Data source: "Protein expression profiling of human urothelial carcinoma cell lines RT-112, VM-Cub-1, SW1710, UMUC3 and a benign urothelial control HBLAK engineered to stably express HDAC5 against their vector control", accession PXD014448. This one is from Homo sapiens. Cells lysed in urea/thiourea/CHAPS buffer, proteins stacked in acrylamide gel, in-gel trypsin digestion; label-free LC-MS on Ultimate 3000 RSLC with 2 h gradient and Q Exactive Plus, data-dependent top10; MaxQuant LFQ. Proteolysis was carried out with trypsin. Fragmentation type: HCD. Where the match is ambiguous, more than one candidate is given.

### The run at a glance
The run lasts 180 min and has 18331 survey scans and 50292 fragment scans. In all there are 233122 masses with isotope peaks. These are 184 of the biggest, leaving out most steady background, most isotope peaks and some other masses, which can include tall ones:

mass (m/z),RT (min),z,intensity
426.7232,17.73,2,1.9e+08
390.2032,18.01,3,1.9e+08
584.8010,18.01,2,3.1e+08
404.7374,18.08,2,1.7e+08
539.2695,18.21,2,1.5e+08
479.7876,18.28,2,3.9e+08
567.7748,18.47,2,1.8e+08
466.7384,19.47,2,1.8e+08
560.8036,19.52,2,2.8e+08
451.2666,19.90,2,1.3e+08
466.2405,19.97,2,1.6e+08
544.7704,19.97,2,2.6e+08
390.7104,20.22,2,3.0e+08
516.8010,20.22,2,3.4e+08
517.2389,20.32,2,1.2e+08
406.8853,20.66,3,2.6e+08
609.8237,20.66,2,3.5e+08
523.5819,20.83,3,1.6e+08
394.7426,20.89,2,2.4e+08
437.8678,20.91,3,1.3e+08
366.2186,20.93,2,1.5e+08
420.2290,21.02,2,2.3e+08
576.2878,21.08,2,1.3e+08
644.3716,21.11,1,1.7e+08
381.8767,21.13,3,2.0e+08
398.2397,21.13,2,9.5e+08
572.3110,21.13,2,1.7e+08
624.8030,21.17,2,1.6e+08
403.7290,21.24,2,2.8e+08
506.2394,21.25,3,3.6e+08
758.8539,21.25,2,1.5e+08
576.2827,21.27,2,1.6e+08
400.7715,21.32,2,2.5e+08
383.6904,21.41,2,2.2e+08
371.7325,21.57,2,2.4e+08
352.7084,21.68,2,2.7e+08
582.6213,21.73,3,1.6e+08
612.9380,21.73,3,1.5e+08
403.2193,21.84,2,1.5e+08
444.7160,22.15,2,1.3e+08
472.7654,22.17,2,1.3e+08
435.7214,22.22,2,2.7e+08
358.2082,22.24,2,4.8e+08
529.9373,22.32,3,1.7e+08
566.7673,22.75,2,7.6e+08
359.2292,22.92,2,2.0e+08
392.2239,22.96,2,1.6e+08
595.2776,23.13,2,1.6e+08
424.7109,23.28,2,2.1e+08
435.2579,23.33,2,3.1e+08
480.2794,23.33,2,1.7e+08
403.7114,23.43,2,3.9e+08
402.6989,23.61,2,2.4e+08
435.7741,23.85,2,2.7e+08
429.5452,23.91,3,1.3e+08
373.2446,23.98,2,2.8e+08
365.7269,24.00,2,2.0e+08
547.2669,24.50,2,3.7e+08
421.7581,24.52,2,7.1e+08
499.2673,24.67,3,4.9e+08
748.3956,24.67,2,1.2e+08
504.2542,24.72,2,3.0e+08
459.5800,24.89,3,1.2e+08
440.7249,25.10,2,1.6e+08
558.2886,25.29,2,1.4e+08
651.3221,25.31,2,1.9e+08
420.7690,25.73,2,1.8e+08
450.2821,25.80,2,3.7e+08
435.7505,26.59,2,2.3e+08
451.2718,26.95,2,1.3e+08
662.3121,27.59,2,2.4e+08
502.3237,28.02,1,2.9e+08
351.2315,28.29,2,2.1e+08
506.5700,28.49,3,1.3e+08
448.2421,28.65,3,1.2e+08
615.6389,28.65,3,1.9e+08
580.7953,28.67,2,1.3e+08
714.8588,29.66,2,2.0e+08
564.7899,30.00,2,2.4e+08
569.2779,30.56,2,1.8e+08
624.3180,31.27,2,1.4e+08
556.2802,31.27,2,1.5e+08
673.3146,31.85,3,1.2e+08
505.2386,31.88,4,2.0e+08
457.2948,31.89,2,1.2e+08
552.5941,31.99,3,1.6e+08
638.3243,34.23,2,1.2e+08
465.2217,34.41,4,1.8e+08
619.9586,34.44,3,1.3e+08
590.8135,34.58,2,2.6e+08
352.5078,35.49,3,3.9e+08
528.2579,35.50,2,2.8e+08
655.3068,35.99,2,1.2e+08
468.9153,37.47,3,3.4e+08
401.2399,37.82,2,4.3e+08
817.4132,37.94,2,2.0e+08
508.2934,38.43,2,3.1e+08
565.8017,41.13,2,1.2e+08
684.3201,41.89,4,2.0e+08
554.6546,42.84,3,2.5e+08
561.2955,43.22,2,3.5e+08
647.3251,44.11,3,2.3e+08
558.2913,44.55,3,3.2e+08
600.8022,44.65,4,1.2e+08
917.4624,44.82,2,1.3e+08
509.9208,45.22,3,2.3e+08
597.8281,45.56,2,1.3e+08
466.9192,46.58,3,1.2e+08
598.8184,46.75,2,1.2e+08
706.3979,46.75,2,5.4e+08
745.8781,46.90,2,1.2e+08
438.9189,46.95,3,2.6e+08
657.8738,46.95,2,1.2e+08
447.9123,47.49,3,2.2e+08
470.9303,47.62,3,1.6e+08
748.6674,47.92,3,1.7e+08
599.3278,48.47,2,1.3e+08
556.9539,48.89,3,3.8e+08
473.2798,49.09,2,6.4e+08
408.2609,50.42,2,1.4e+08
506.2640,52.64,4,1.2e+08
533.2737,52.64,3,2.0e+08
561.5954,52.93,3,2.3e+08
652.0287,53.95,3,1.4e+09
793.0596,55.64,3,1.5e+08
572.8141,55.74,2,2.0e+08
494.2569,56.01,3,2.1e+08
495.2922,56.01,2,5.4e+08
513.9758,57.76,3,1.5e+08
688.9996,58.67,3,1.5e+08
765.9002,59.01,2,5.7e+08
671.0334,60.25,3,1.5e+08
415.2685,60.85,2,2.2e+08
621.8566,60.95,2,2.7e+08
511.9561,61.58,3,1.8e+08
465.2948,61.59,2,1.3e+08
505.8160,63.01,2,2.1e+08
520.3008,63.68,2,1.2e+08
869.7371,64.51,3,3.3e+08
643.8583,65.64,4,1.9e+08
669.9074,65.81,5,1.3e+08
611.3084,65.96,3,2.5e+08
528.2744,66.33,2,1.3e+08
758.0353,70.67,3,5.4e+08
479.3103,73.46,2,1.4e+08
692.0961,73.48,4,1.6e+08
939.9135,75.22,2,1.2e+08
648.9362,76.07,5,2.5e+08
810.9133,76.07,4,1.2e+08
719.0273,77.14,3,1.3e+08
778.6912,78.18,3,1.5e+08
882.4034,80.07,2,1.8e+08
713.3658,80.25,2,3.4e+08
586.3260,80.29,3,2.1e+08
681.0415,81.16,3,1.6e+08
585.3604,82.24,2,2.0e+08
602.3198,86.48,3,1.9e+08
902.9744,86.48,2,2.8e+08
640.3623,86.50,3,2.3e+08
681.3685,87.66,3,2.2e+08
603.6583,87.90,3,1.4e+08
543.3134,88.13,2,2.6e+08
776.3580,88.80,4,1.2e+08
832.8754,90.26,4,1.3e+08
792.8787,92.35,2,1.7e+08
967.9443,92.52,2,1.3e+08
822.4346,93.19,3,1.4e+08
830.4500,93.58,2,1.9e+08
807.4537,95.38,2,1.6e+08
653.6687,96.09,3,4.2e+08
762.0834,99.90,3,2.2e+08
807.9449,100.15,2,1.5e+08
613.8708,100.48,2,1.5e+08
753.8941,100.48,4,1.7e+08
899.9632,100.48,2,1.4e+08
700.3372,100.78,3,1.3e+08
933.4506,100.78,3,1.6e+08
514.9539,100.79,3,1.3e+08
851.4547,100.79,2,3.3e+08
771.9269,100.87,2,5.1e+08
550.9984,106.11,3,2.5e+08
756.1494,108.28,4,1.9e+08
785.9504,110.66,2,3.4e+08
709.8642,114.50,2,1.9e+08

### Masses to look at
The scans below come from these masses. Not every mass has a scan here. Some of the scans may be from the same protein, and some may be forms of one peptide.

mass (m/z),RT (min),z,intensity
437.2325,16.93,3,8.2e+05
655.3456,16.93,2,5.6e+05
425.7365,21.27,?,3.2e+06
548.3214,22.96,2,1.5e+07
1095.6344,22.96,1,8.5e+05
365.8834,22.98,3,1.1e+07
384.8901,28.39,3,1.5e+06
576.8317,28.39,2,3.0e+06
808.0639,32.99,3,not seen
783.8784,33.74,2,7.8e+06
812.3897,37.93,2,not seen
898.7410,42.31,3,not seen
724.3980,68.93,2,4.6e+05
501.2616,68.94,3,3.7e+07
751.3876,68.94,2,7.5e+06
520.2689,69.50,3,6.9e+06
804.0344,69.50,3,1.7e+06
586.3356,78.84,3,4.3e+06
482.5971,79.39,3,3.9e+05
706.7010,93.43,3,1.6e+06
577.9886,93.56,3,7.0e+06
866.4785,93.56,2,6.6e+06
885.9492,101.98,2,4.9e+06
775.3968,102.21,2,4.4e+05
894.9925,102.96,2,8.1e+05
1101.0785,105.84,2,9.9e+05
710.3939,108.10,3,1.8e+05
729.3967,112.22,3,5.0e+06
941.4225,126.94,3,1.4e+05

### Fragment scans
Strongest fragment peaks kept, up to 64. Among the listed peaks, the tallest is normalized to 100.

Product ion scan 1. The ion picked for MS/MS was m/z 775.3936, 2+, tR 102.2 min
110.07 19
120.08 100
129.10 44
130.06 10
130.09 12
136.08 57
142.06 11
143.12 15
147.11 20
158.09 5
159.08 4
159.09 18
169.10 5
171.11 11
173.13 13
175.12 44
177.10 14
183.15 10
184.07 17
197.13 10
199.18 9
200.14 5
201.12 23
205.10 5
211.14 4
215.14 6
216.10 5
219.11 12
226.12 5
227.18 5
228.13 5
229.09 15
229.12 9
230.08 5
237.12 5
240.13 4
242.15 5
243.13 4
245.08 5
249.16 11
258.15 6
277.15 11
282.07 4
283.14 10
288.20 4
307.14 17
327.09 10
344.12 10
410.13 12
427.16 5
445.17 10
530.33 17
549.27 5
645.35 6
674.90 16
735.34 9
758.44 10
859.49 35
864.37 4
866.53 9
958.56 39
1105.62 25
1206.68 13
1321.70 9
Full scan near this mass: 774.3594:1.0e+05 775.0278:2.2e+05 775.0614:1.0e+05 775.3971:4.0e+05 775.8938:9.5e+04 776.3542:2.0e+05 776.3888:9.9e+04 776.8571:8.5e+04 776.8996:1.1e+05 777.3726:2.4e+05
Peptide call: [+57.0215]-GNDTFVTLDEILR, 0.65; alternatively other, 0.35
Peaks accounted for: y_1 at 175.12, y_2 at 288.20, y_4 at 530.33, y_5 at 645.35, y_6 at 758.44, y_7 at 859.49, y_8 at 958.56, y_9 at 1105.62, y_10 at 1206.68, y_11 at 1321.70, b_2 at 229.09, b_3 at 344.12, b_4 at 445.17, y_1-NH3 at 158.09, b_3-NH3 at 327.09, b_4-H2O at 427.16, internal-VT-CO at 173.13, internal-TL-H2O at 197.13, internal-IL-CO at 199.18, internal-VT at 201.12, internal-TL at 215.14, internal-IL at 227.18, internal-LD at 229.12, internal-ND at 230.08, internal-EI at 243.13, internal-DE at 245.08, imm. F at 120.08

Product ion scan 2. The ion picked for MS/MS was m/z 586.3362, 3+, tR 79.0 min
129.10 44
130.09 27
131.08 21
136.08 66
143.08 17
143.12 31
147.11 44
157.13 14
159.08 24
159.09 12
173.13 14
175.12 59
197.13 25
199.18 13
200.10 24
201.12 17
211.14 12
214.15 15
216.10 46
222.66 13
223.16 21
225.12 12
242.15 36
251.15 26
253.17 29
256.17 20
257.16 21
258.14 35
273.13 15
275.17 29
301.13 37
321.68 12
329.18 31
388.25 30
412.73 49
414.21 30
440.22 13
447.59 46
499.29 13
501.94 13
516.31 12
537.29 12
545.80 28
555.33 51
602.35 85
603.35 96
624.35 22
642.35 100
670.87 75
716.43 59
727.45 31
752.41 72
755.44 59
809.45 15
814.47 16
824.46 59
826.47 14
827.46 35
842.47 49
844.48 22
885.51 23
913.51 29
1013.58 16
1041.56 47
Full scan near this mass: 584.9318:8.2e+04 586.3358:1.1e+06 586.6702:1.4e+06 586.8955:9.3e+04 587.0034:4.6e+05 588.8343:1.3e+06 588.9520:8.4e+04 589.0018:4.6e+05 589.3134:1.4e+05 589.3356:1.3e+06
Peptide call: [+57.0215]-IRIDSLSAQLSQLQK, 0.55; alternatively IRID[+57.0215]SLSAQLSQLQK, 0.10; alternatively other, 0.35
Fragments explained for the first candidate: y_1 at 147.11, y_2 at 275.17, y_3 at 388.25, y_4 at 516.31, y_5 at 603.35, y_6 at 716.43, y_7 at 844.48, b_4 at 555.33, b_5 at 642.35, b_5++ at 321.68, b_6 at 755.44, b_7 at 842.47, b_8 at 913.51, b_9 at 1041.56, y_1-H2O at 129.10, y_1-NH3 at 130.09, y_2-H2O at 257.16, y_2-NH3 at 258.14, y_4-NH3 at 499.29, y_7-H2O at 826.47, y_7-NH3 at 827.46, b_5-H2O at 624.35, b_7-H2O at 824.46, b_7-H2O++ at 412.73, a_1 at 143.12, a_6 at 727.45, a_7 at 814.47, a_8 at 885.51, internal-SA-CO at 131.08, internal-SA at 159.08, internal-SL-CO at 173.13, internal-AQ at 200.10, internal-SL at 201.12, internal-QL-CO at 214.15, internal-SQ at 216.10, internal-QL at 242.15, internal-QLS at 329.18

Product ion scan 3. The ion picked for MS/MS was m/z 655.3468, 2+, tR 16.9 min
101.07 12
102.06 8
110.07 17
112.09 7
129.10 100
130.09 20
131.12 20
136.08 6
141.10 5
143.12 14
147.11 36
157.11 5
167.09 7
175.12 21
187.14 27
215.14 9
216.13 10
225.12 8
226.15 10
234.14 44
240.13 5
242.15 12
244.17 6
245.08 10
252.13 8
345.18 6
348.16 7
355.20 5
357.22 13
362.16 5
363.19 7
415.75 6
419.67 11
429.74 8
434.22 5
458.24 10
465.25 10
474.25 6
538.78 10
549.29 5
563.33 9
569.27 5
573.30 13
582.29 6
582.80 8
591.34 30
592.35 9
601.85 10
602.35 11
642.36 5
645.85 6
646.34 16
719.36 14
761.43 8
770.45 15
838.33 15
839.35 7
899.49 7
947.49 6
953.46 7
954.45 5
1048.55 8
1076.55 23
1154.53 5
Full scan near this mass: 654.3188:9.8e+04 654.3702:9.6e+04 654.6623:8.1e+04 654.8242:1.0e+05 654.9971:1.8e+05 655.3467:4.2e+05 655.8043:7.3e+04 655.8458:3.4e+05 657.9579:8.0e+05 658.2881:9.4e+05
Peptide call: ISRPHPSTAESK, 0.99
Peaks accounted for: y_1 at 147.11, y_2 at 234.14, y_3 at 363.19, y_4 at 434.22, y_7 at 719.36, y_9 at 953.46, b_3 at 357.22, b_5 at 591.34, b_9 at 947.49, b_9++ at 474.25, b_10 at 1076.55, b_10++ at 538.78, b_11++ at 582.29, y_1-H2O at 129.10, y_1-NH3 at 130.09, y_2-H2O at 216.13, y_3-H2O at 345.18, b_8-H2O++ at 429.74, b_9-H2O++ at 465.25, a_10 at 1048.55, prec-H2O++ at 646.34, imm. E at 102.06, imm. H at 110.07, imm. R-NH3 at 112.09, b_11++ M+1 at 582.80

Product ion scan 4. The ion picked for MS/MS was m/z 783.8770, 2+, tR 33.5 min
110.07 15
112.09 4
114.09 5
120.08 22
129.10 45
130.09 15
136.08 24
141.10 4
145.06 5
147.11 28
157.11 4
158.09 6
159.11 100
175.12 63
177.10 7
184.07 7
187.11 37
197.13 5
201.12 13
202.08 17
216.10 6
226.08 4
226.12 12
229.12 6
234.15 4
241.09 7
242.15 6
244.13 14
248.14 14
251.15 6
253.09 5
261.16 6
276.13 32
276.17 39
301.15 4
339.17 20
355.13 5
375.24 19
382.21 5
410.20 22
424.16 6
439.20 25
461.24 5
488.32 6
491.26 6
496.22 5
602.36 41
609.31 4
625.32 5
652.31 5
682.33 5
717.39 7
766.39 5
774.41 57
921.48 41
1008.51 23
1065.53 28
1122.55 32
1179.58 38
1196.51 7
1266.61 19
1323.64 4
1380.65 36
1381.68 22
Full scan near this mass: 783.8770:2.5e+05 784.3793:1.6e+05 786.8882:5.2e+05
Peptide call: SVGGSGGGSFGDNLVTR, 0.99
Peaks accounted for: y_1 at 175.12, y_2 at 276.17, y_3 at 375.24, y_4 at 488.32, y_5 at 602.36, y_6 at 717.39, y_7 at 774.41, y_8 at 921.48, y_8++ at 461.24, y_9 at 1008.51, y_10 at 1065.53, y_11 at 1122.55, y_12 at 1179.58, y_13 at 1266.61, y_14 at 1323.64, y_15 at 1380.65, b_2 at 187.11, b_3 at 244.13, b_4 at 301.15, y_1-H2O at 157.11, y_1-NH3 at 158.09, b_3-H2O at 226.12, a_2 at 159.11, internal-GS at 145.06, internal-GGS-H2O at 184.07, internal-VT at 201.12, internal-GGS at 202.08, imm. R-NH3 at 112.09, imm. F at 120.08

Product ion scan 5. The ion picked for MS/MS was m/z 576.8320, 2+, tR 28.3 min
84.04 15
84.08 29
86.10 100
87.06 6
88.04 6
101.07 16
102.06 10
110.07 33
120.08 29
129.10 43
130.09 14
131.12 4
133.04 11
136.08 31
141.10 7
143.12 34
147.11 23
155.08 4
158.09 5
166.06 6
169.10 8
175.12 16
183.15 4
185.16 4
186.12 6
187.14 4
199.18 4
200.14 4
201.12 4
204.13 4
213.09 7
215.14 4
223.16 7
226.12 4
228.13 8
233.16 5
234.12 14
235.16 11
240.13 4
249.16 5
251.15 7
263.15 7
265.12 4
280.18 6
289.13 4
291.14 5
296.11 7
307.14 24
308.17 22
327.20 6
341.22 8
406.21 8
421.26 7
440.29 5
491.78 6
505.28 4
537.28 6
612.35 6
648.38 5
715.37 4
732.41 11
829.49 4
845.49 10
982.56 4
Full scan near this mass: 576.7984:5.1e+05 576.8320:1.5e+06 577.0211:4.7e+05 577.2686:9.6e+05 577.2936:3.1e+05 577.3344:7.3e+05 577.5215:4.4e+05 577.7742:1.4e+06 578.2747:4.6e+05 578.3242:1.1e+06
Peptide call: [+57.0215]-LHIVQVVC[+57.0215]K, 0.90
Peaks accounted for: y_1 at 147.11, y_2 at 307.14, y_3 at 406.21, y_4 at 505.28, y_6 at 732.41, y_7 at 845.49, y_8++ at 491.78, b_2 at 308.17, b_3 at 421.26, b_5 at 648.38, y_1-H2O at 129.10, y_1-NH3 at 130.09, y_2-H2O at 289.13, y_6-NH3 at 715.37, b_7-NH3 at 829.49, a_1 at 143.12, a_2 at 280.18, internal-VQ-CO at 200.14, internal-HI-CO at 223.16, internal-VQ at 228.13, internal-HI at 251.15, internal-VQV at 327.20, internal-IVQ at 341.22, internal-IVQV at 440.29, imm. Q-NH3 at 84.04, imm. K-NH3 at 84.08, imm. L/I at 86.10, imm. Q at 101.07, imm. H at 110.07, imm. C(cam) at 133.04

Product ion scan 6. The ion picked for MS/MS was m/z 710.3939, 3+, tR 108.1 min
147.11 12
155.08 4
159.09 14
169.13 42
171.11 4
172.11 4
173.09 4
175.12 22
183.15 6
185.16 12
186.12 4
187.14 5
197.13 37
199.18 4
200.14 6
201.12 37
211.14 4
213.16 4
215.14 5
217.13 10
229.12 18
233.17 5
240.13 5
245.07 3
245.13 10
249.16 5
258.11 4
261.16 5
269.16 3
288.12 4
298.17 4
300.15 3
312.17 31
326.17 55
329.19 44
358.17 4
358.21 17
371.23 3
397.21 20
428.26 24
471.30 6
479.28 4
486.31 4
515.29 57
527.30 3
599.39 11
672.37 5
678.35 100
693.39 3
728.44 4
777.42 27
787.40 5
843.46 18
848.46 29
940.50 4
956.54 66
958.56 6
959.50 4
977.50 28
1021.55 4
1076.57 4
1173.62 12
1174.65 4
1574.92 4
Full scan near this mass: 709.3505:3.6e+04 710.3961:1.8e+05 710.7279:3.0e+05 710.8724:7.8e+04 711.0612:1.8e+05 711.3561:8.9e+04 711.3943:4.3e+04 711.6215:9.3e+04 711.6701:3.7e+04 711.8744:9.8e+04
Peptide call: DLEKPFLLPVEAVYSVPGR, 0.99
Peaks accounted for: y_1 at 175.12, y_3 at 329.19, y_4 at 428.26, y_5 at 515.29, y_6 at 678.35, y_7 at 777.42, y_8 at 848.46, y_9 at 977.50, y_10 at 1076.57, y_11 at 1173.62, b_2 at 229.12, b_7 at 843.46, b_8 at 956.54, b_9++ at 527.30, y_3-NH3 at 312.17, y_9-H2O at 959.50, b_17-H2O++ at 940.50, a_2 at 201.12, internal-PG at 155.08, internal-PV-CO at 169.13, internal-AV at 171.11, internal-LP-CO at 183.15, internal-PV at 197.13, internal-LP at 211.14, internal-PF-CO at 217.13, internal-FL-CO at 233.17, internal-PF at 245.13, internal-FL at 261.16, internal-VEA at 300.15, internal-PVE at 326.17, internal-PFL at 358.21, internal-LEK at 371.23, internal-PVEA at 397.21, internal-PFLL at 471.30, internal-KPFL at 486.31

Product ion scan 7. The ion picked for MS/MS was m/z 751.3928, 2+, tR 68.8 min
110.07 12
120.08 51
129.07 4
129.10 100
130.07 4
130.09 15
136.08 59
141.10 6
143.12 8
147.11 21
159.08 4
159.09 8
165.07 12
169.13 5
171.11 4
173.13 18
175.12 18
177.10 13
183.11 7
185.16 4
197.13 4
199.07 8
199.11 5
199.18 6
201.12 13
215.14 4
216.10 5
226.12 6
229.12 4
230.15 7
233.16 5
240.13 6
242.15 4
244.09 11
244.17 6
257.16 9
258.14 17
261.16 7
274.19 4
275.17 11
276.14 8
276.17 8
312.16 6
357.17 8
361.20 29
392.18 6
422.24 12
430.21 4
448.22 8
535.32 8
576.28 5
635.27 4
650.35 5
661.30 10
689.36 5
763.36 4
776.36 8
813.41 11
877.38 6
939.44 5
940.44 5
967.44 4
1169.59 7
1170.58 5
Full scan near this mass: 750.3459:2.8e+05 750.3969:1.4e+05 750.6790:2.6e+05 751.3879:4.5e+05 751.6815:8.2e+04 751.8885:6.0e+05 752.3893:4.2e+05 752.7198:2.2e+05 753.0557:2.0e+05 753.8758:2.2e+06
Peptide call: GFKDQIYDIFQK, 0.90
Peaks accounted for: y_1 at 147.11, y_2 at 275.17, y_3 at 422.24, y_4 at 535.32, y_5 at 650.35, y_6 at 813.41, y_9 at 1169.59, b_4 at 448.22, b_5 at 576.28, b_6 at 689.36, b_8 at 967.44, y_1-H2O at 129.10, y_1-NH3 at 130.09, y_2-H2O at 257.16, y_2-NH3 at 258.14, b_4-H2O at 430.21, a_2 at 177.10, internal-DQI at 357.17, internal-IYD at 392.18, imm. F at 120.08, imm. Y at 136.08

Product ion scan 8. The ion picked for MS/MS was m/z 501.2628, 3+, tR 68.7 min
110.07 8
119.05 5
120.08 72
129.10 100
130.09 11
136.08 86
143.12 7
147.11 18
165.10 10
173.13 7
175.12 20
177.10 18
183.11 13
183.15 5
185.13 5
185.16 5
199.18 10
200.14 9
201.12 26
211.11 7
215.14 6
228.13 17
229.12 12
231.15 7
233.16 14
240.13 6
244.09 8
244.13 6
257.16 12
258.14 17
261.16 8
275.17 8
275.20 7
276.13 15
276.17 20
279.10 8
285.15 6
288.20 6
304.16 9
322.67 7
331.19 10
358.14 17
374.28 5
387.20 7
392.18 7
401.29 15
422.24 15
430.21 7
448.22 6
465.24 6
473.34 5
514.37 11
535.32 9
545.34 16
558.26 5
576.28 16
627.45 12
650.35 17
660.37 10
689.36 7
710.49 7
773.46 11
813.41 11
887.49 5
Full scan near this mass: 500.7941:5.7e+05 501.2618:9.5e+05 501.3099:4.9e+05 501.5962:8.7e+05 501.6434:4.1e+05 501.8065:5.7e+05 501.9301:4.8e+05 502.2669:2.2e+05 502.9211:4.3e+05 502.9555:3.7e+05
Same neutral mass as scan 7, in a different charge state and at about the same time. The peaks in common include that scan's b_5, b_6, y_1, y_2, y_3, y_4, y_5 and y_6.
Peptide call: GFKDQIYDIFQK, 0.99
Peaks accounted for: y_1 at 147.11, y_2 at 275.17, y_3 at 422.24, y_4 at 535.32, y_5 at 650.35, y_6 at 813.41, b_4 at 448.22, b_5 at 576.28, b_6 at 689.36, y_1-H2O at 129.10, y_1-NH3 at 130.09, y_2-H2O at 257.16, y_2-NH3 at 258.14, b_4-H2O at 430.21, b_5-H2O at 558.26, a_2 at 177.10, internal-IYD at 392.18, imm. F at 120.08, imm. Y at 136.08

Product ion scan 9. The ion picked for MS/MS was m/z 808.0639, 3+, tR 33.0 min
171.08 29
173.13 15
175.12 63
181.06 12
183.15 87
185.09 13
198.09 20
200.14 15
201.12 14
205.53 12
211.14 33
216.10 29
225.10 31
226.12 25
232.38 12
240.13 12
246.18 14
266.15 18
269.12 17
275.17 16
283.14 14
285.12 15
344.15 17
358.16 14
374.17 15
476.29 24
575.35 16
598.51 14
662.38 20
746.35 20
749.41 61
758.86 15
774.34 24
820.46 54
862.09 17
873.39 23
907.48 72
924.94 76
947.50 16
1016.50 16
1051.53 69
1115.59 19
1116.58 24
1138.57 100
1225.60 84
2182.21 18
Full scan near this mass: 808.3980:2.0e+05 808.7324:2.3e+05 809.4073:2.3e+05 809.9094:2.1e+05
Peptide call: [+57.0215]-ASASGSGAQVGGPISSGSSASSVTVTR, 0.70; alternatively other, 0.30
Peaks accounted for: y_1 at 175.12, y_4 at 476.29, y_5 at 575.35, y_6 at 662.38, y_7 at 749.41, y_8 at 820.46, y_9 at 907.48, y_11 at 1051.53, y_12 at 1138.57, y_13 at 1225.60, b_2 at 216.10, b_4 at 374.17, b_9 at 774.34, b_10 at 873.39, y_23-NH3++ at 1016.50, b_2-H2O at 198.09, b_3-H2O at 269.12, a_9 at 746.35, internal-IS-CO at 173.13, internal-PI-CO at 183.15, internal-IS at 201.12, internal-PI at 211.14, internal-SGAQ at 344.15

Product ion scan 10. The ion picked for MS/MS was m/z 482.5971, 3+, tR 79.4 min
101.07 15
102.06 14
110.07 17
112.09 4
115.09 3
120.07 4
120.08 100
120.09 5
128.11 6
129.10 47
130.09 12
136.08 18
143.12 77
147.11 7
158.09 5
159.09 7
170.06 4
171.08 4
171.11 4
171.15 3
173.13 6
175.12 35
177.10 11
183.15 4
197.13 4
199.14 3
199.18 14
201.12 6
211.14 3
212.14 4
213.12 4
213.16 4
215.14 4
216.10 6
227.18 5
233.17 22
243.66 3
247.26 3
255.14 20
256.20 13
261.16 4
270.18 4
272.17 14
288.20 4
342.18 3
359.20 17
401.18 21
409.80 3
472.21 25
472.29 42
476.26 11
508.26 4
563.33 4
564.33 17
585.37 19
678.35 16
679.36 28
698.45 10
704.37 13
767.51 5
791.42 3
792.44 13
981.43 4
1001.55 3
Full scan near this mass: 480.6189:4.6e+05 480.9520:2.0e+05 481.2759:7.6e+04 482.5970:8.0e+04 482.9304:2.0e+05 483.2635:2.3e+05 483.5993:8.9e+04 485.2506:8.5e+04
Peptide call: [+57.0215]-ASGQAFELILSPR, 0.75; alternatively other, 0.25
Peaks accounted for: y_1 at 175.12, y_2 at 272.17, y_3 at 359.20, y_4 at 472.29, y_5 at 585.37, y_6 at 698.45, b_2 at 216.10, b_4 at 401.18, b_5 at 472.21, y_1-NH3 at 158.09, y_2-NH3 at 255.14, y_3-NH3 at 342.18, a_1 at 101.07, internal-LS-CO at 173.13, internal-LI-CO at 199.18, internal-LS at 201.12, internal-LI at 227.18, imm. E at 102.06, imm. R-NH3 at 112.09, imm. F at 120.08

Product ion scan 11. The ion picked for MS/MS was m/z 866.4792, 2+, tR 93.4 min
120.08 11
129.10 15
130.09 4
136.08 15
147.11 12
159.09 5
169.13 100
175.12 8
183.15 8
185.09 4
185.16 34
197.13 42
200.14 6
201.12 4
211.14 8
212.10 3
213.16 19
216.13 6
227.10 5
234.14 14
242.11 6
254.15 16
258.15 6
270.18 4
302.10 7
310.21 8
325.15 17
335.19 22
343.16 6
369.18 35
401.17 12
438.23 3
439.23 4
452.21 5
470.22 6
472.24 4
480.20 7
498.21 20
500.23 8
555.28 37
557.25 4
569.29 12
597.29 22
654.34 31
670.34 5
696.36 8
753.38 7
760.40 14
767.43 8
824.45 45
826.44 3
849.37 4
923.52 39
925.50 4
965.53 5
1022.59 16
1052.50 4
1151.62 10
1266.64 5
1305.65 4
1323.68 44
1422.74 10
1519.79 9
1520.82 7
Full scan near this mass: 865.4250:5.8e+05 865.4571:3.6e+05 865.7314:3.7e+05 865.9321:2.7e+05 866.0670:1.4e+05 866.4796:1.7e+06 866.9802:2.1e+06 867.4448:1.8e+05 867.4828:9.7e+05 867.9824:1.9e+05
Peptide call: VLPVGDEVVGIVGYTSK, 0.99
Peaks accounted for: y_1 at 147.11, y_2 at 234.14, y_3 at 335.19, y_5 at 555.28, y_6 at 654.34, y_7 at 767.43, y_8 at 824.45, y_9 at 923.52, y_10 at 1022.59, y_11 at 1151.62, y_13 at 1323.68, y_14 at 1422.74, y_15 at 1519.79, y_15++ at 760.40, b_2 at 213.16, b_3 at 310.21, b_10 at 965.53, y_1-H2O at 129.10, y_1-NH3 at 130.09, y_2-H2O at 216.13, a_2 at 185.16, internal-PV-CO at 169.13, internal-LP-CO at 183.15, internal-PV at 197.13, internal-LP at 211.14, internal-PVG at 254.15, internal-VGI at 270.18, internal-GDE at 302.10, internal-PVGD at 369.18, internal-VGDE at 401.17, internal-PVGDEV at 597.29, imm. Y at 136.08

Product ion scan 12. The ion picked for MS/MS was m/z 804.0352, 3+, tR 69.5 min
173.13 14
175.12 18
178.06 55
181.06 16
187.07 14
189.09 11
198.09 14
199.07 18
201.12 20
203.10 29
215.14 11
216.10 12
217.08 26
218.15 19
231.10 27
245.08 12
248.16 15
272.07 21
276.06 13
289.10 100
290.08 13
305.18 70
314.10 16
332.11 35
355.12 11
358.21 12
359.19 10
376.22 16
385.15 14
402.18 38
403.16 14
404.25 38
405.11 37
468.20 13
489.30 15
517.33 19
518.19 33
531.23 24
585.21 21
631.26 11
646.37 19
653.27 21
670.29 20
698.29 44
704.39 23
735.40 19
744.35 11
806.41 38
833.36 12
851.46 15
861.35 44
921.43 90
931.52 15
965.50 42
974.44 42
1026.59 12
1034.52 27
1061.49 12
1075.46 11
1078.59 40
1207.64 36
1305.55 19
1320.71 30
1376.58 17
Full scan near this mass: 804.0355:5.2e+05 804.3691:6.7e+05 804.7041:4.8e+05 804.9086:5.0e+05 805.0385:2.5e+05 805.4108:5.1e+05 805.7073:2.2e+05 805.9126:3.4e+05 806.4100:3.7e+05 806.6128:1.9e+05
Peptide call: TEGC[+57.0215]HIYLSEDALDC[+57.0215]EIVSAK, 0.99
Peaks accounted for: y_2 at 218.15, y_3 at 305.18, y_4 at 404.25, y_5 at 517.33, y_6 at 646.37, y_7 at 806.41, y_8 at 921.43, y_9 at 1034.52, b_2 at 231.10, b_5 at 585.21, b_6 at 698.29, b_7 at 861.35, b_8 at 974.44, b_11 at 1305.55, b_11++ at 653.27, b_12 at 1376.58, y_2-NH3 at 201.12, a_2 at 203.10, a_6 at 670.29, a_7 at 833.36, internal-SED-H2O at 314.10, internal-SED at 332.11, internal-GC[+57.0215]H at 355.12, internal-C[+57.0215]EI-H2O at 385.15, internal-C[+57.0215]EI at 403.16, internal-DC[+57.0215]E at 405.11, internal-GC[+57.0215]HI at 468.20, internal-LDC[+57.0215]E at 518.19

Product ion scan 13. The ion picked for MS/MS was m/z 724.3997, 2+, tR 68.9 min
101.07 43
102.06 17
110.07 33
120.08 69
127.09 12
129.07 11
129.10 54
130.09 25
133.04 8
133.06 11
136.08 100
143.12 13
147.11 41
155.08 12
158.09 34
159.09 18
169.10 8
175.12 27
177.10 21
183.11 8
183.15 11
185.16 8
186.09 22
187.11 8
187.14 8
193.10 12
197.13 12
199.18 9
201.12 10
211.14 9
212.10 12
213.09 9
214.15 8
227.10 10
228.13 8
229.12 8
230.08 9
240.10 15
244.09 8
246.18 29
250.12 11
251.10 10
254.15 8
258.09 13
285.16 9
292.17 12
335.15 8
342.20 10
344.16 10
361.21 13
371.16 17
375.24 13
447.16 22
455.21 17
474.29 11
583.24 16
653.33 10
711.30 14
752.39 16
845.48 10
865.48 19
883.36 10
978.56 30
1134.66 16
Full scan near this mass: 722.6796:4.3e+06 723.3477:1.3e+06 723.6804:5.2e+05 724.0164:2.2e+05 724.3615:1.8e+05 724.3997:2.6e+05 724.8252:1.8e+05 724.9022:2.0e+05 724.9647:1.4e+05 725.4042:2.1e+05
Peptide call: [+57.0215]-GAQGVILVYDVTR, 0.70; alternatively other, 0.30
Peaks accounted for: y_1 at 175.12, y_3 at 375.24, y_5 at 653.33, y_6 at 752.39, y_7 at 865.48, y_8 at 978.56, y_10 at 1134.66, b_2 at 186.09, b_4 at 371.16, a_2 at 158.09, internal-QGV at 285.16, imm. Q at 101.07, imm. Y at 136.08

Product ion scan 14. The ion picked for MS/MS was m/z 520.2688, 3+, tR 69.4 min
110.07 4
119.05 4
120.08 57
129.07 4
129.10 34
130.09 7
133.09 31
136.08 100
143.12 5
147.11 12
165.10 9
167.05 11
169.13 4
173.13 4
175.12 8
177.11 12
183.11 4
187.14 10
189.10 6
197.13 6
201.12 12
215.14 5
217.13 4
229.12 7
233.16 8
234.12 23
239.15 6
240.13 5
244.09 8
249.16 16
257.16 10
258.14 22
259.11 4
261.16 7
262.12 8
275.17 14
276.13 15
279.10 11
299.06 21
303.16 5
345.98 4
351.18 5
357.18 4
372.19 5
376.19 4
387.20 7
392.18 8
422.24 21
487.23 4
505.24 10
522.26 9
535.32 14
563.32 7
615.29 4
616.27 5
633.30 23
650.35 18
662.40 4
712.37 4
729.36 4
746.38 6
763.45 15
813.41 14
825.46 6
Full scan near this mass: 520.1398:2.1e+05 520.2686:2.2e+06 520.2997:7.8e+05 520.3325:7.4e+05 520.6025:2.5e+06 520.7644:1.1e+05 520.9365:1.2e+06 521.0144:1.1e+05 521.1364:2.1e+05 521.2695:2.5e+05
Relative to scan 7, the neutral mass is about 57.01 Da heavier. Recurring here: that scan's y_1, y_2, y_3, y_4, y_5 and y_6. Moved by the same mass: that scan's b_4 to 505.24, b_5 to 633.30, b_6 to 746.38.
Peptide call: [+57.0215]-GFKDQIYDIFQK, 0.70; alternatively other, 0.30
Peaks accounted for: y_1 at 147.11, y_2 at 275.17, y_3 at 422.24, y_4 at 535.32, y_5 at 650.35, y_6 at 813.41, b_2 at 262.12, b_4 at 505.24, b_5 at 633.30, b_6 at 746.38, y_1-H2O at 129.10, y_1-NH3 at 130.09, y_2-H2O at 257.16, y_2-NH3 at 258.14, b_4-H2O at 487.23, b_5-H2O at 615.29, b_5-NH3 at 616.27, b_6-NH3 at 729.36, a_2 at 234.12, internal-DI-CO at 201.12, internal-DI at 229.12, internal-IF-CO at 233.16, internal-DQ at 244.09, internal-IF at 261.16, internal-FQ at 276.13, internal-YD at 279.10, internal-DQI at 357.18, internal-KDQ at 372.19, internal-DIF at 376.19, internal-IYD at 392.18, imm. F at 120.08, imm. Y at 136.08

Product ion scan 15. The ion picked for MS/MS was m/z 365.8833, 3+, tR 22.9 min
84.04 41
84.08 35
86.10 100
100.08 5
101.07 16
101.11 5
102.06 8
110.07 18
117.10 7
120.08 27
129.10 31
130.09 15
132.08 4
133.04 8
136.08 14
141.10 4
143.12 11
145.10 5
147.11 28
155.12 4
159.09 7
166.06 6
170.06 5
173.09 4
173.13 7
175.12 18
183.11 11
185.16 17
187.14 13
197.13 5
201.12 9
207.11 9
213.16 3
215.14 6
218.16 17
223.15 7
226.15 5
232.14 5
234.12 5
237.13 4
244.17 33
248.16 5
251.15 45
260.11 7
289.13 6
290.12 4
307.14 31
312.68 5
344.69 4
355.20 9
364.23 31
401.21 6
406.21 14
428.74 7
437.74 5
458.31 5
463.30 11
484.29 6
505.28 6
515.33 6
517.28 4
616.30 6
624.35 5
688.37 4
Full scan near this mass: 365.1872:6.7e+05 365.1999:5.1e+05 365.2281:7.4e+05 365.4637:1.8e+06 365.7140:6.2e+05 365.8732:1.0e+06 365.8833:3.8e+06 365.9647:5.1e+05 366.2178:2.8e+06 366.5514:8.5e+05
Compared with scan 5, this peptide measures about 57.02 Da lighter. Recurring here: scan 5's y_1, y_2, y_3 and y_4. Shifted by that mass: that scan's b_2 to 251.15, b_3 to 364.23.
Peptide call: LHIVQVVC[+57.0215]K, 0.99
Peaks accounted for: y_1 at 147.11, y_2 at 307.14, y_3 at 406.21, y_4 at 505.28, b_2 at 251.15, b_3 at 364.23, b_4 at 463.30, y_1-H2O at 129.10, y_1-NH3 at 130.09, y_2-H2O at 289.13, y_2-NH3 at 290.12, a_2 at 223.15, imm. Q-NH3 at 84.04, imm. K-NH3 at 84.08, imm. L/I at 86.10, imm. Q at 101.07, imm. K at 101.11, imm. H at 110.07, imm. C(cam) at 133.04

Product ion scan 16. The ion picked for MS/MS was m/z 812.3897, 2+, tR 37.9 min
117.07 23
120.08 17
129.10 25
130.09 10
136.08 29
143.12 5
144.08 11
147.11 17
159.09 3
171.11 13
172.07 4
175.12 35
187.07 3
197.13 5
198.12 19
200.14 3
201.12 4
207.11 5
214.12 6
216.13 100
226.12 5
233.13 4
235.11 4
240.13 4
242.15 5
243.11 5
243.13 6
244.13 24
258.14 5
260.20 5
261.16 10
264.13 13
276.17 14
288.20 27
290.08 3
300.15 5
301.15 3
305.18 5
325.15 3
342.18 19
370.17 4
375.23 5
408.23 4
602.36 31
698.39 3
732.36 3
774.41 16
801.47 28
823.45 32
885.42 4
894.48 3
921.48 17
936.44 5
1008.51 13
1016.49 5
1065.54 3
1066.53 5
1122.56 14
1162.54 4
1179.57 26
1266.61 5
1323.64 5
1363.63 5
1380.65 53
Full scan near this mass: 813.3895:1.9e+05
Against scan 4, the neutral mass is about 57.03 Da heavier. Recurring here: scan 4's y_8, y_9, y_10, y_11, y_12, y_13, y_14 and y_15. Shifted by that mass: that scan's b_2 to 244.13, b_3 to 301.15.
Peptide call: [+57.0215]-SVGGSGGGSFGDNLVTR, 0.55; alternatively other, 0.45
Peaks accounted for: y_1 at 175.12, y_2 at 276.17, y_3 at 375.23, y_5 at 602.36, y_7 at 774.41, y_8 at 921.48, y_9 at 1008.51, y_10 at 1065.54, y_11 at 1122.56, y_12 at 1179.57, y_13 at 1266.61, y_14 at 1323.64, y_15 at 1380.65, b_2 at 244.13, b_3 at 301.15, y_12-NH3 at 1162.54, y_15-NH3 at 1363.63, b_2-H2O at 226.12, a_1 at 117.07, a_2 at 216.13, internal-GGG at 172.07, internal-VT at 201.12, internal-SF-CO at 207.11, internal-VGG at 214.12, internal-SF at 235.11, imm. F at 120.08

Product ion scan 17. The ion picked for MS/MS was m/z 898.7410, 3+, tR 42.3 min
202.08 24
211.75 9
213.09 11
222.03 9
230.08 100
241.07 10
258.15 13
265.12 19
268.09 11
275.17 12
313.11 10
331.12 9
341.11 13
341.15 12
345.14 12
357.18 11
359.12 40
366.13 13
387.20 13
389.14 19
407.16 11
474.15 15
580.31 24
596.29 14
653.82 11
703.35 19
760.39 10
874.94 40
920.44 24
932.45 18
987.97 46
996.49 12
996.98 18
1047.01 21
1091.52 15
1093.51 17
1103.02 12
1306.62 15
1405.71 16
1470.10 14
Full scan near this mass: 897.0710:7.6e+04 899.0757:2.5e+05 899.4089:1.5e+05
Peptide call: [+57.0215]-DGEDQTQDTELVETRPAGDGTFQK, 0.75; alternatively other, 0.25
Peaks accounted for: y_2 at 275.17, y_5 at 580.31, y_9 at 920.44, y_12 at 1306.62, y_12++ at 653.82, y_13 at 1405.71, y_13++ at 703.35, y_16++ at 874.94, y_17++ at 932.45, y_18++ at 996.49, y_19++ at 1047.01, b_2 at 230.08, b_3 at 359.12, b_4 at 474.15, y_2-NH3 at 258.15, y_18-NH3++ at 987.97, b_3-H2O at 341.11, a_2 at 202.08, a_3 at 331.12, internal-PAGD at 341.15, internal-DQT at 345.14, internal-ETR at 387.20

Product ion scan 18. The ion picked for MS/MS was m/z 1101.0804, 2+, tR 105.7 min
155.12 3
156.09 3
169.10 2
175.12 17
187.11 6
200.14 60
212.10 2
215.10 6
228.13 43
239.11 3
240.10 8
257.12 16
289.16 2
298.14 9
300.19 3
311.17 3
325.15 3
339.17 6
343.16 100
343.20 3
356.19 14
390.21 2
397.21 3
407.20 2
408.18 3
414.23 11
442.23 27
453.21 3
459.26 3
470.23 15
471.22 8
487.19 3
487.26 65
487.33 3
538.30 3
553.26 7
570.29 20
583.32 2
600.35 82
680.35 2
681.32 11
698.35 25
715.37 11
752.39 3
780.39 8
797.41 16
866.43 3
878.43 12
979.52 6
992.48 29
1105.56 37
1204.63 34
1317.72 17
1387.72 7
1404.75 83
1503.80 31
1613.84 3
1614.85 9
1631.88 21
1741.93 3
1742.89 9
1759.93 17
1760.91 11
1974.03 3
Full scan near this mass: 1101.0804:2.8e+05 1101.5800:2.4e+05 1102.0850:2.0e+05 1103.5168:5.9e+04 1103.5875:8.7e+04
Peptide call: [+57.0215]-GIDVQQVSLVINYDLPTNR, 0.60; alternatively other, 0.40
Peaks accounted for: y_1 at 175.12, y_2 at 289.16, y_3 at 390.21, y_4 at 487.26, y_5 at 600.35, y_6 at 715.37, y_7 at 878.43, y_8 at 992.48, y_9 at 1105.56, y_10 at 1204.63, y_11 at 1317.72, y_12 at 1404.75, y_13 at 1503.80, y_14 at 1631.88, y_15 at 1759.93, y_17 at 1974.03, b_2 at 228.13, b_3 at 343.16, b_4 at 442.23, b_5 at 570.29, b_6 at 698.35, b_7 at 797.41, y_4-NH3 at 470.23, y_5-NH3 at 583.32, y_12-NH3 at 1387.72, y_14-NH3 at 1614.85, y_15-H2O at 1741.93, y_15-NH3 at 1742.89, b_3-H2O at 325.15, b_5-NH3 at 553.26, b_6-NH3 at 681.32, b_7-NH3 at 780.39, b_8-H2O at 866.43, b_9-H2O at 979.52, a_2 at 200.14, a_4 at 414.23, internal-VS-H2O at 169.10, internal-VS at 187.11, internal-DV at 215.10, internal-QQ at 257.12, internal-VSL at 300.19, internal-VQQ at 356.19, internal-DVQQ at 471.22

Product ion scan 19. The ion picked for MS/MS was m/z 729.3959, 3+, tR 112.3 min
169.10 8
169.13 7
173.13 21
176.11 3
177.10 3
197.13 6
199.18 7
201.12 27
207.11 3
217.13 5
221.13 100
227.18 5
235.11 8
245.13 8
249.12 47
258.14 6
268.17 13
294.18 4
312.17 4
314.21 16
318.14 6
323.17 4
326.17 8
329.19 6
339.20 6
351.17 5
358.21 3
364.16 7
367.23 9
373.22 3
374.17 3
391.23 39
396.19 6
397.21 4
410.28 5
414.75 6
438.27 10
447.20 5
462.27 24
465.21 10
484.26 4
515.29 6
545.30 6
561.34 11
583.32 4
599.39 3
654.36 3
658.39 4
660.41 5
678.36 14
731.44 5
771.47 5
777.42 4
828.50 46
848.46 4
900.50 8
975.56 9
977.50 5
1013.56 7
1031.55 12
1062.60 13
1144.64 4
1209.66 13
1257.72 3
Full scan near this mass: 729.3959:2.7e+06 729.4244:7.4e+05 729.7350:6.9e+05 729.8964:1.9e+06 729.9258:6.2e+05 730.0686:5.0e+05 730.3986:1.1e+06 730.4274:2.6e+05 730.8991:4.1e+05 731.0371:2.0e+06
Peptide call: [+57.0215]-DLEKPFLLPVEAVYSVPGR, 0.25; alternatively DLEK[+57.0215]PFLLPVEAVYSVPGR, 0.05; alternatively other, 0.70
Fragments explained for the first candidate: y_3 at 329.19, y_5 at 515.29, y_6 at 678.36, y_7 at 777.42, y_8 at 848.46, y_9 at 977.50, b_8 at 1013.56, y_3-NH3 at 312.17, a_2 at 258.14

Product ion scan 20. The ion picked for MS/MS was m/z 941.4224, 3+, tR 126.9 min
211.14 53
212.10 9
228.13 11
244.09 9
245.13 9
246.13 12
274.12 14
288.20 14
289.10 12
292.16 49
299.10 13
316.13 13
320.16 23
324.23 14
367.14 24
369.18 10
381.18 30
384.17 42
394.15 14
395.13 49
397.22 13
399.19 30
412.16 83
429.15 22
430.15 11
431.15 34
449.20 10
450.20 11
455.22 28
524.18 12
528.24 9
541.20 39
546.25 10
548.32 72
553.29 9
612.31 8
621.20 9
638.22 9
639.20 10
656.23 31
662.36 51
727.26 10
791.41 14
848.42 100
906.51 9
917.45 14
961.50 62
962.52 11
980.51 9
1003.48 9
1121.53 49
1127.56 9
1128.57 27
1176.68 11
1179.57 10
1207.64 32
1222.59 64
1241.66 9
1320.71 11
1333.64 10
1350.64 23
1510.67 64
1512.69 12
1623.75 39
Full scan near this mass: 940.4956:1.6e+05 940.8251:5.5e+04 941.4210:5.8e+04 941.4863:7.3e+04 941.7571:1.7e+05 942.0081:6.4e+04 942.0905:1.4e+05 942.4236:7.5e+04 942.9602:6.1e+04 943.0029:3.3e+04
Peptide call: [-17.0265]-QNWEDADFPILC[+57.0215]QTC[+57.0215]LGENPYIR, 0.99
Peaks accounted for: y_2 at 288.20, y_4 at 548.32, y_5 at 662.36, y_6 at 791.41, y_7 at 848.42, y_8 at 961.50, y_9 at 1121.53, y_10 at 1222.59, y_11 at 1350.64, y_12 at 1510.67, y_13 at 1623.75, y_15++ at 917.45, b_3 at 412.16, b_4 at 541.20, b_5 at 656.23, b_6 at 727.26, b_3-H2O at 394.15, b_3-NH3 at 395.13, b_4-NH3 at 524.18, b_5-H2O at 638.22, b_5-NH3 at 639.20, a_3 at 384.17, internal-PI at 211.14, internal-NP at 212.10, internal-EN at 244.09, internal-FP at 245.13, internal-LC[+57.0215]-CO at 246.13, internal-LC[+57.0215] at 274.12, internal-C[+57.0215]Q at 289.10, internal-WE at 316.13, internal-PIL at 324.23, internal-PILC[+57.0215]Q at 612.31

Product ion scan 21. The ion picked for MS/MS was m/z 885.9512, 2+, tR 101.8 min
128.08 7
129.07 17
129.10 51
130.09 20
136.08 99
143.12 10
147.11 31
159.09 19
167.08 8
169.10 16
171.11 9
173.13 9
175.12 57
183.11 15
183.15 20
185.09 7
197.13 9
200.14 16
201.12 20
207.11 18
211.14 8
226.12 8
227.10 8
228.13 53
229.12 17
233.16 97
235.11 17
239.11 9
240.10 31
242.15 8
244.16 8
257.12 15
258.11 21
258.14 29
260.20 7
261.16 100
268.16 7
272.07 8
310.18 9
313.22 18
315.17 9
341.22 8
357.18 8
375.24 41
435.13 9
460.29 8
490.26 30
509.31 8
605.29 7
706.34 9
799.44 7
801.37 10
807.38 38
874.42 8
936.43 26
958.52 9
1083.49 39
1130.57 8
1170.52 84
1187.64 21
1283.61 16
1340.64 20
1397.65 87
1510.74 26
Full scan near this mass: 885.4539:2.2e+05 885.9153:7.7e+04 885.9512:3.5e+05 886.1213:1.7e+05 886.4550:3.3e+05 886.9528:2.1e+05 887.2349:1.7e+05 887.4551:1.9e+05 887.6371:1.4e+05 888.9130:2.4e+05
Peptide call: LFIGGLSFETTDDSLR, 0.99
Peaks accounted for: y_1 at 175.12, y_3 at 375.24, y_4 at 490.26, y_5 at 605.29, y_6 at 706.34, y_7 at 807.38, y_8 at 936.43, y_9 at 1083.49, y_10 at 1170.52, y_11 at 1283.61, y_12 at 1340.64, y_13 at 1397.65, y_14 at 1510.74, b_2 at 261.16, a_2 at 233.16, internal-IG-CO at 143.12, internal-IG at 171.11, internal-LS-CO at 173.13, internal-LS-H2O at 183.11, internal-LS at 201.12, internal-SF-CO at 207.11, internal-IGG at 228.13, internal-SF at 235.11, internal-GLS at 258.14, internal-GGLS at 315.17, internal-IGGL at 341.22

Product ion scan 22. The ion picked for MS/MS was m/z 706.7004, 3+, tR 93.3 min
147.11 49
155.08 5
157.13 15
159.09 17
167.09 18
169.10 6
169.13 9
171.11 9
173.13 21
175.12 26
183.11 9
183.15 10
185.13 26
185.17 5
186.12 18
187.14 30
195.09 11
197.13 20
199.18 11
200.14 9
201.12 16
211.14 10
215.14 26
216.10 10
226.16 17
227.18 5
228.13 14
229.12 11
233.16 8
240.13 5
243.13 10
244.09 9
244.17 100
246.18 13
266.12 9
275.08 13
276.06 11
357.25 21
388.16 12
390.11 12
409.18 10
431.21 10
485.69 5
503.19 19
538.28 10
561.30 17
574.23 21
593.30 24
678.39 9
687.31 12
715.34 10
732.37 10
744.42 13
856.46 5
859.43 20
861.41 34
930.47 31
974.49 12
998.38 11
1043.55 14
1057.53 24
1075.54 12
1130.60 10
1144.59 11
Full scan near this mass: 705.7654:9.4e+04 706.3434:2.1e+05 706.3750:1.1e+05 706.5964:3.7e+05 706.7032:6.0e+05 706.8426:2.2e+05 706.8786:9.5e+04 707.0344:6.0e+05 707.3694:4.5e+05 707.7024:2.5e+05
Peptide call: [+57.0215]-KFLDGNELTLADC[+57.0215]NLLPK, 0.65; alternatively K[+57.0215]FLDGNELTLADC[+57.0215]NLLPK, 0.10; alternatively other, 0.25
Fragments explained for the first candidate: y_1 at 147.11, y_2 at 244.17, y_3 at 357.25, y_7 at 859.43, y_8 at 930.47, y_9 at 1043.55, y_10 at 1144.59, b_1 at 186.12, b_4 at 561.30, b_6 at 732.37, b_7 at 861.41, b_7++ at 431.21, b_8 at 974.49, b_9 at 1075.54, b_9++ at 538.28, y_2-H2O at 226.16, b_6-NH3 at 715.34, b_9-H2O at 1057.53, internal-LA-CO at 157.13, internal-LP-CO at 183.15, internal-LA at 185.13, internal-LT-CO at 187.14, internal-LT-H2O at 197.13, internal-LL-CO at 199.18, internal-NL-CO at 200.14, internal-LD-CO at 201.12, internal-LP at 211.14, internal-LT at 215.14, internal-NE-CO at 216.10, internal-LL at 227.18, internal-NL at 228.13, internal-LD at 229.12, internal-EL at 243.13, internal-NE at 244.09, internal-C[+57.0215]N at 275.08, internal-DC[+57.0215] at 276.06, internal-C[+57.0215]NL at 388.16, internal-DC[+57.0215]N at 390.11, internal-DC[+57.0215]NL at 503.19

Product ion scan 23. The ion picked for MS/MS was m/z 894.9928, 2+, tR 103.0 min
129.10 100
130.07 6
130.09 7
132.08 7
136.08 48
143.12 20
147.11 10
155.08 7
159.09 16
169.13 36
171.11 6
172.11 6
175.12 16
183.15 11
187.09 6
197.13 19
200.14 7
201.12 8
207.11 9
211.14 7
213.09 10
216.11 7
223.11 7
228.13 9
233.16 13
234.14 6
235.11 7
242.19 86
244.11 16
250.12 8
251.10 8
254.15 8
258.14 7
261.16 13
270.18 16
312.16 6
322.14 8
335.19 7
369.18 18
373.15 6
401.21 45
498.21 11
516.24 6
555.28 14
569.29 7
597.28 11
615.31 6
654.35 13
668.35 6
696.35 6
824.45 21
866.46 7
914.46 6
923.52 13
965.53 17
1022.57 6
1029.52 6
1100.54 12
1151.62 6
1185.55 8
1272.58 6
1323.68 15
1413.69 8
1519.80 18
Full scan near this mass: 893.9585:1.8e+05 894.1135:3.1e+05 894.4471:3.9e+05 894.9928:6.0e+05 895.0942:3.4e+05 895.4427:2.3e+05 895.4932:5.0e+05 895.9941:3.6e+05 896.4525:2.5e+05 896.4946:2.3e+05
Against scan 11, the neutral mass is about 57.03 Da heavier. Shared peaks include scan 11's y_5, y_6, y_8, y_9, y_10, y_11, y_13 and y_15. Moved by the same mass: scan 11's b_2 to 270.18.
Peptide call: [+57.0215]-VLPVGDEVVGIVGYTSK, 0.70; alternatively other, 0.30
Peaks accounted for: y_1 at 147.11, y_2 at 234.14, y_3 at 335.19, y_5 at 555.28, y_6 at 654.35, y_8 at 824.45, y_9 at 923.52, y_10 at 1022.57, y_11 at 1151.62, y_13 at 1323.68, y_15 at 1519.80, b_2 at 270.18, b_8 at 866.46, b_9 at 965.53, y_1-NH3 at 130.09, a_1 at 129.10, a_2 at 242.19, internal-GI-CO at 143.12, internal-PV-CO at 169.13, internal-GI at 171.11, internal-LP-CO at 183.15, internal-PV at 197.13, internal-LP at 211.14, internal-PVG at 254.15, internal-GYT at 322.14, internal-PVGD at 369.18, internal-PVGDEV at 597.28, imm. Y at 136.08

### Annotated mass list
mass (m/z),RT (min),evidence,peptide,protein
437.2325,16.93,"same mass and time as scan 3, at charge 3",ISRPHPSTAESK,LARP4
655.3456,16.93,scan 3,ISRPHPSTAESK,LARP4
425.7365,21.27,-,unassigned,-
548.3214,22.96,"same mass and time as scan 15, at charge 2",LHIVQVVC[+57.0215]K,CLIC1
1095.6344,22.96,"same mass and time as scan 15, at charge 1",LHIVQVVC[+57.0215]K,CLIC1
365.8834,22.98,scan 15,LHIVQVVC[+57.0215]K,CLIC1
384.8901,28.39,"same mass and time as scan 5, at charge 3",[+57.0215]-LHIVQVVC[+57.0215]K,CLIC1
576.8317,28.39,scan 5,[+57.0215]-LHIVQVVC[+57.0215]K,CLIC1
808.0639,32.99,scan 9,[+57.0215]-ASASGSGAQVGGPISSGSSASSVTVTR (uncertain),"LMNA, if the peptide is right"
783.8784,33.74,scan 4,SVGGSGGGSFGDNLVTR,LMNA
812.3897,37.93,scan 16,[+57.0215]-SVGGSGGGSFGDNLVTR (uncertain),"LMNA, if the peptide is right"
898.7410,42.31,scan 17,[+57.0215]-DGEDQTQDTELVETRPAGDGTFQK (uncertain),"HLA-A (or a close relative), if the peptide is right"
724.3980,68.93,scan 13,[+57.0215]-GAQGVILVYDVTR (uncertain),"RAB18, if the peptide is right"
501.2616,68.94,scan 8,GFKDQIYDIFQK,EIF4A1
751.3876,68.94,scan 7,GFKDQIYDIFQK,EIF4A1
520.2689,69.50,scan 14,[+57.0215]-GFKDQIYDIFQK (uncertain),"EIF4A1, if the peptide is right"
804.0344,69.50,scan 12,TEGC[+57.0215]HIYLSEDALDC[+57.0215]EIVSAK,CAP2
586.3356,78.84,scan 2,[+57.0215]-IRIDSLSAQLSQLQK (uncertain),"LMNA, if the peptide is right"
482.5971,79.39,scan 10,[+57.0215]-ASGQAFELILSPR (uncertain),"STMN1, if the peptide is right"
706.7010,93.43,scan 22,[+57.0215]-KFLDGNELTLADC[+57.0215]NLLPK (uncertain),"CLIC1, if the peptide is right"
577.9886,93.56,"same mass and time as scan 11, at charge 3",VLPVGDEVVGIVGYTSK,NT5E
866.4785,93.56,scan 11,VLPVGDEVVGIVGYTSK,NT5E
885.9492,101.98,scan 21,LFIGGLSFETTDDSLR,HNRNPA3
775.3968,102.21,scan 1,[+57.0215]-GNDTFVTLDEILR (uncertain),"MRE11, if the peptide is right"
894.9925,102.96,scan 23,[+57.0215]-VLPVGDEVVGIVGYTSK (uncertain),"NT5E, if the peptide is right"
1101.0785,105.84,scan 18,[+57.0215]-GIDVQQVSLVINYDLPTNR (uncertain),"EIF4A1 (or a close relative), if the peptide is right"
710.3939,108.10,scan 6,DLEKPFLLPVEAVYSVPGR,TUFM
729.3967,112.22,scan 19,[+57.0215]-DLEKPFLLPVEAVYSVPGR (only a guess),"TUFM, if the peptide is right"
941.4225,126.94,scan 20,[-17.0265]-QNWEDADFPILC[+57.0215]QTC[+57.0215]LGENPYIR,RBM22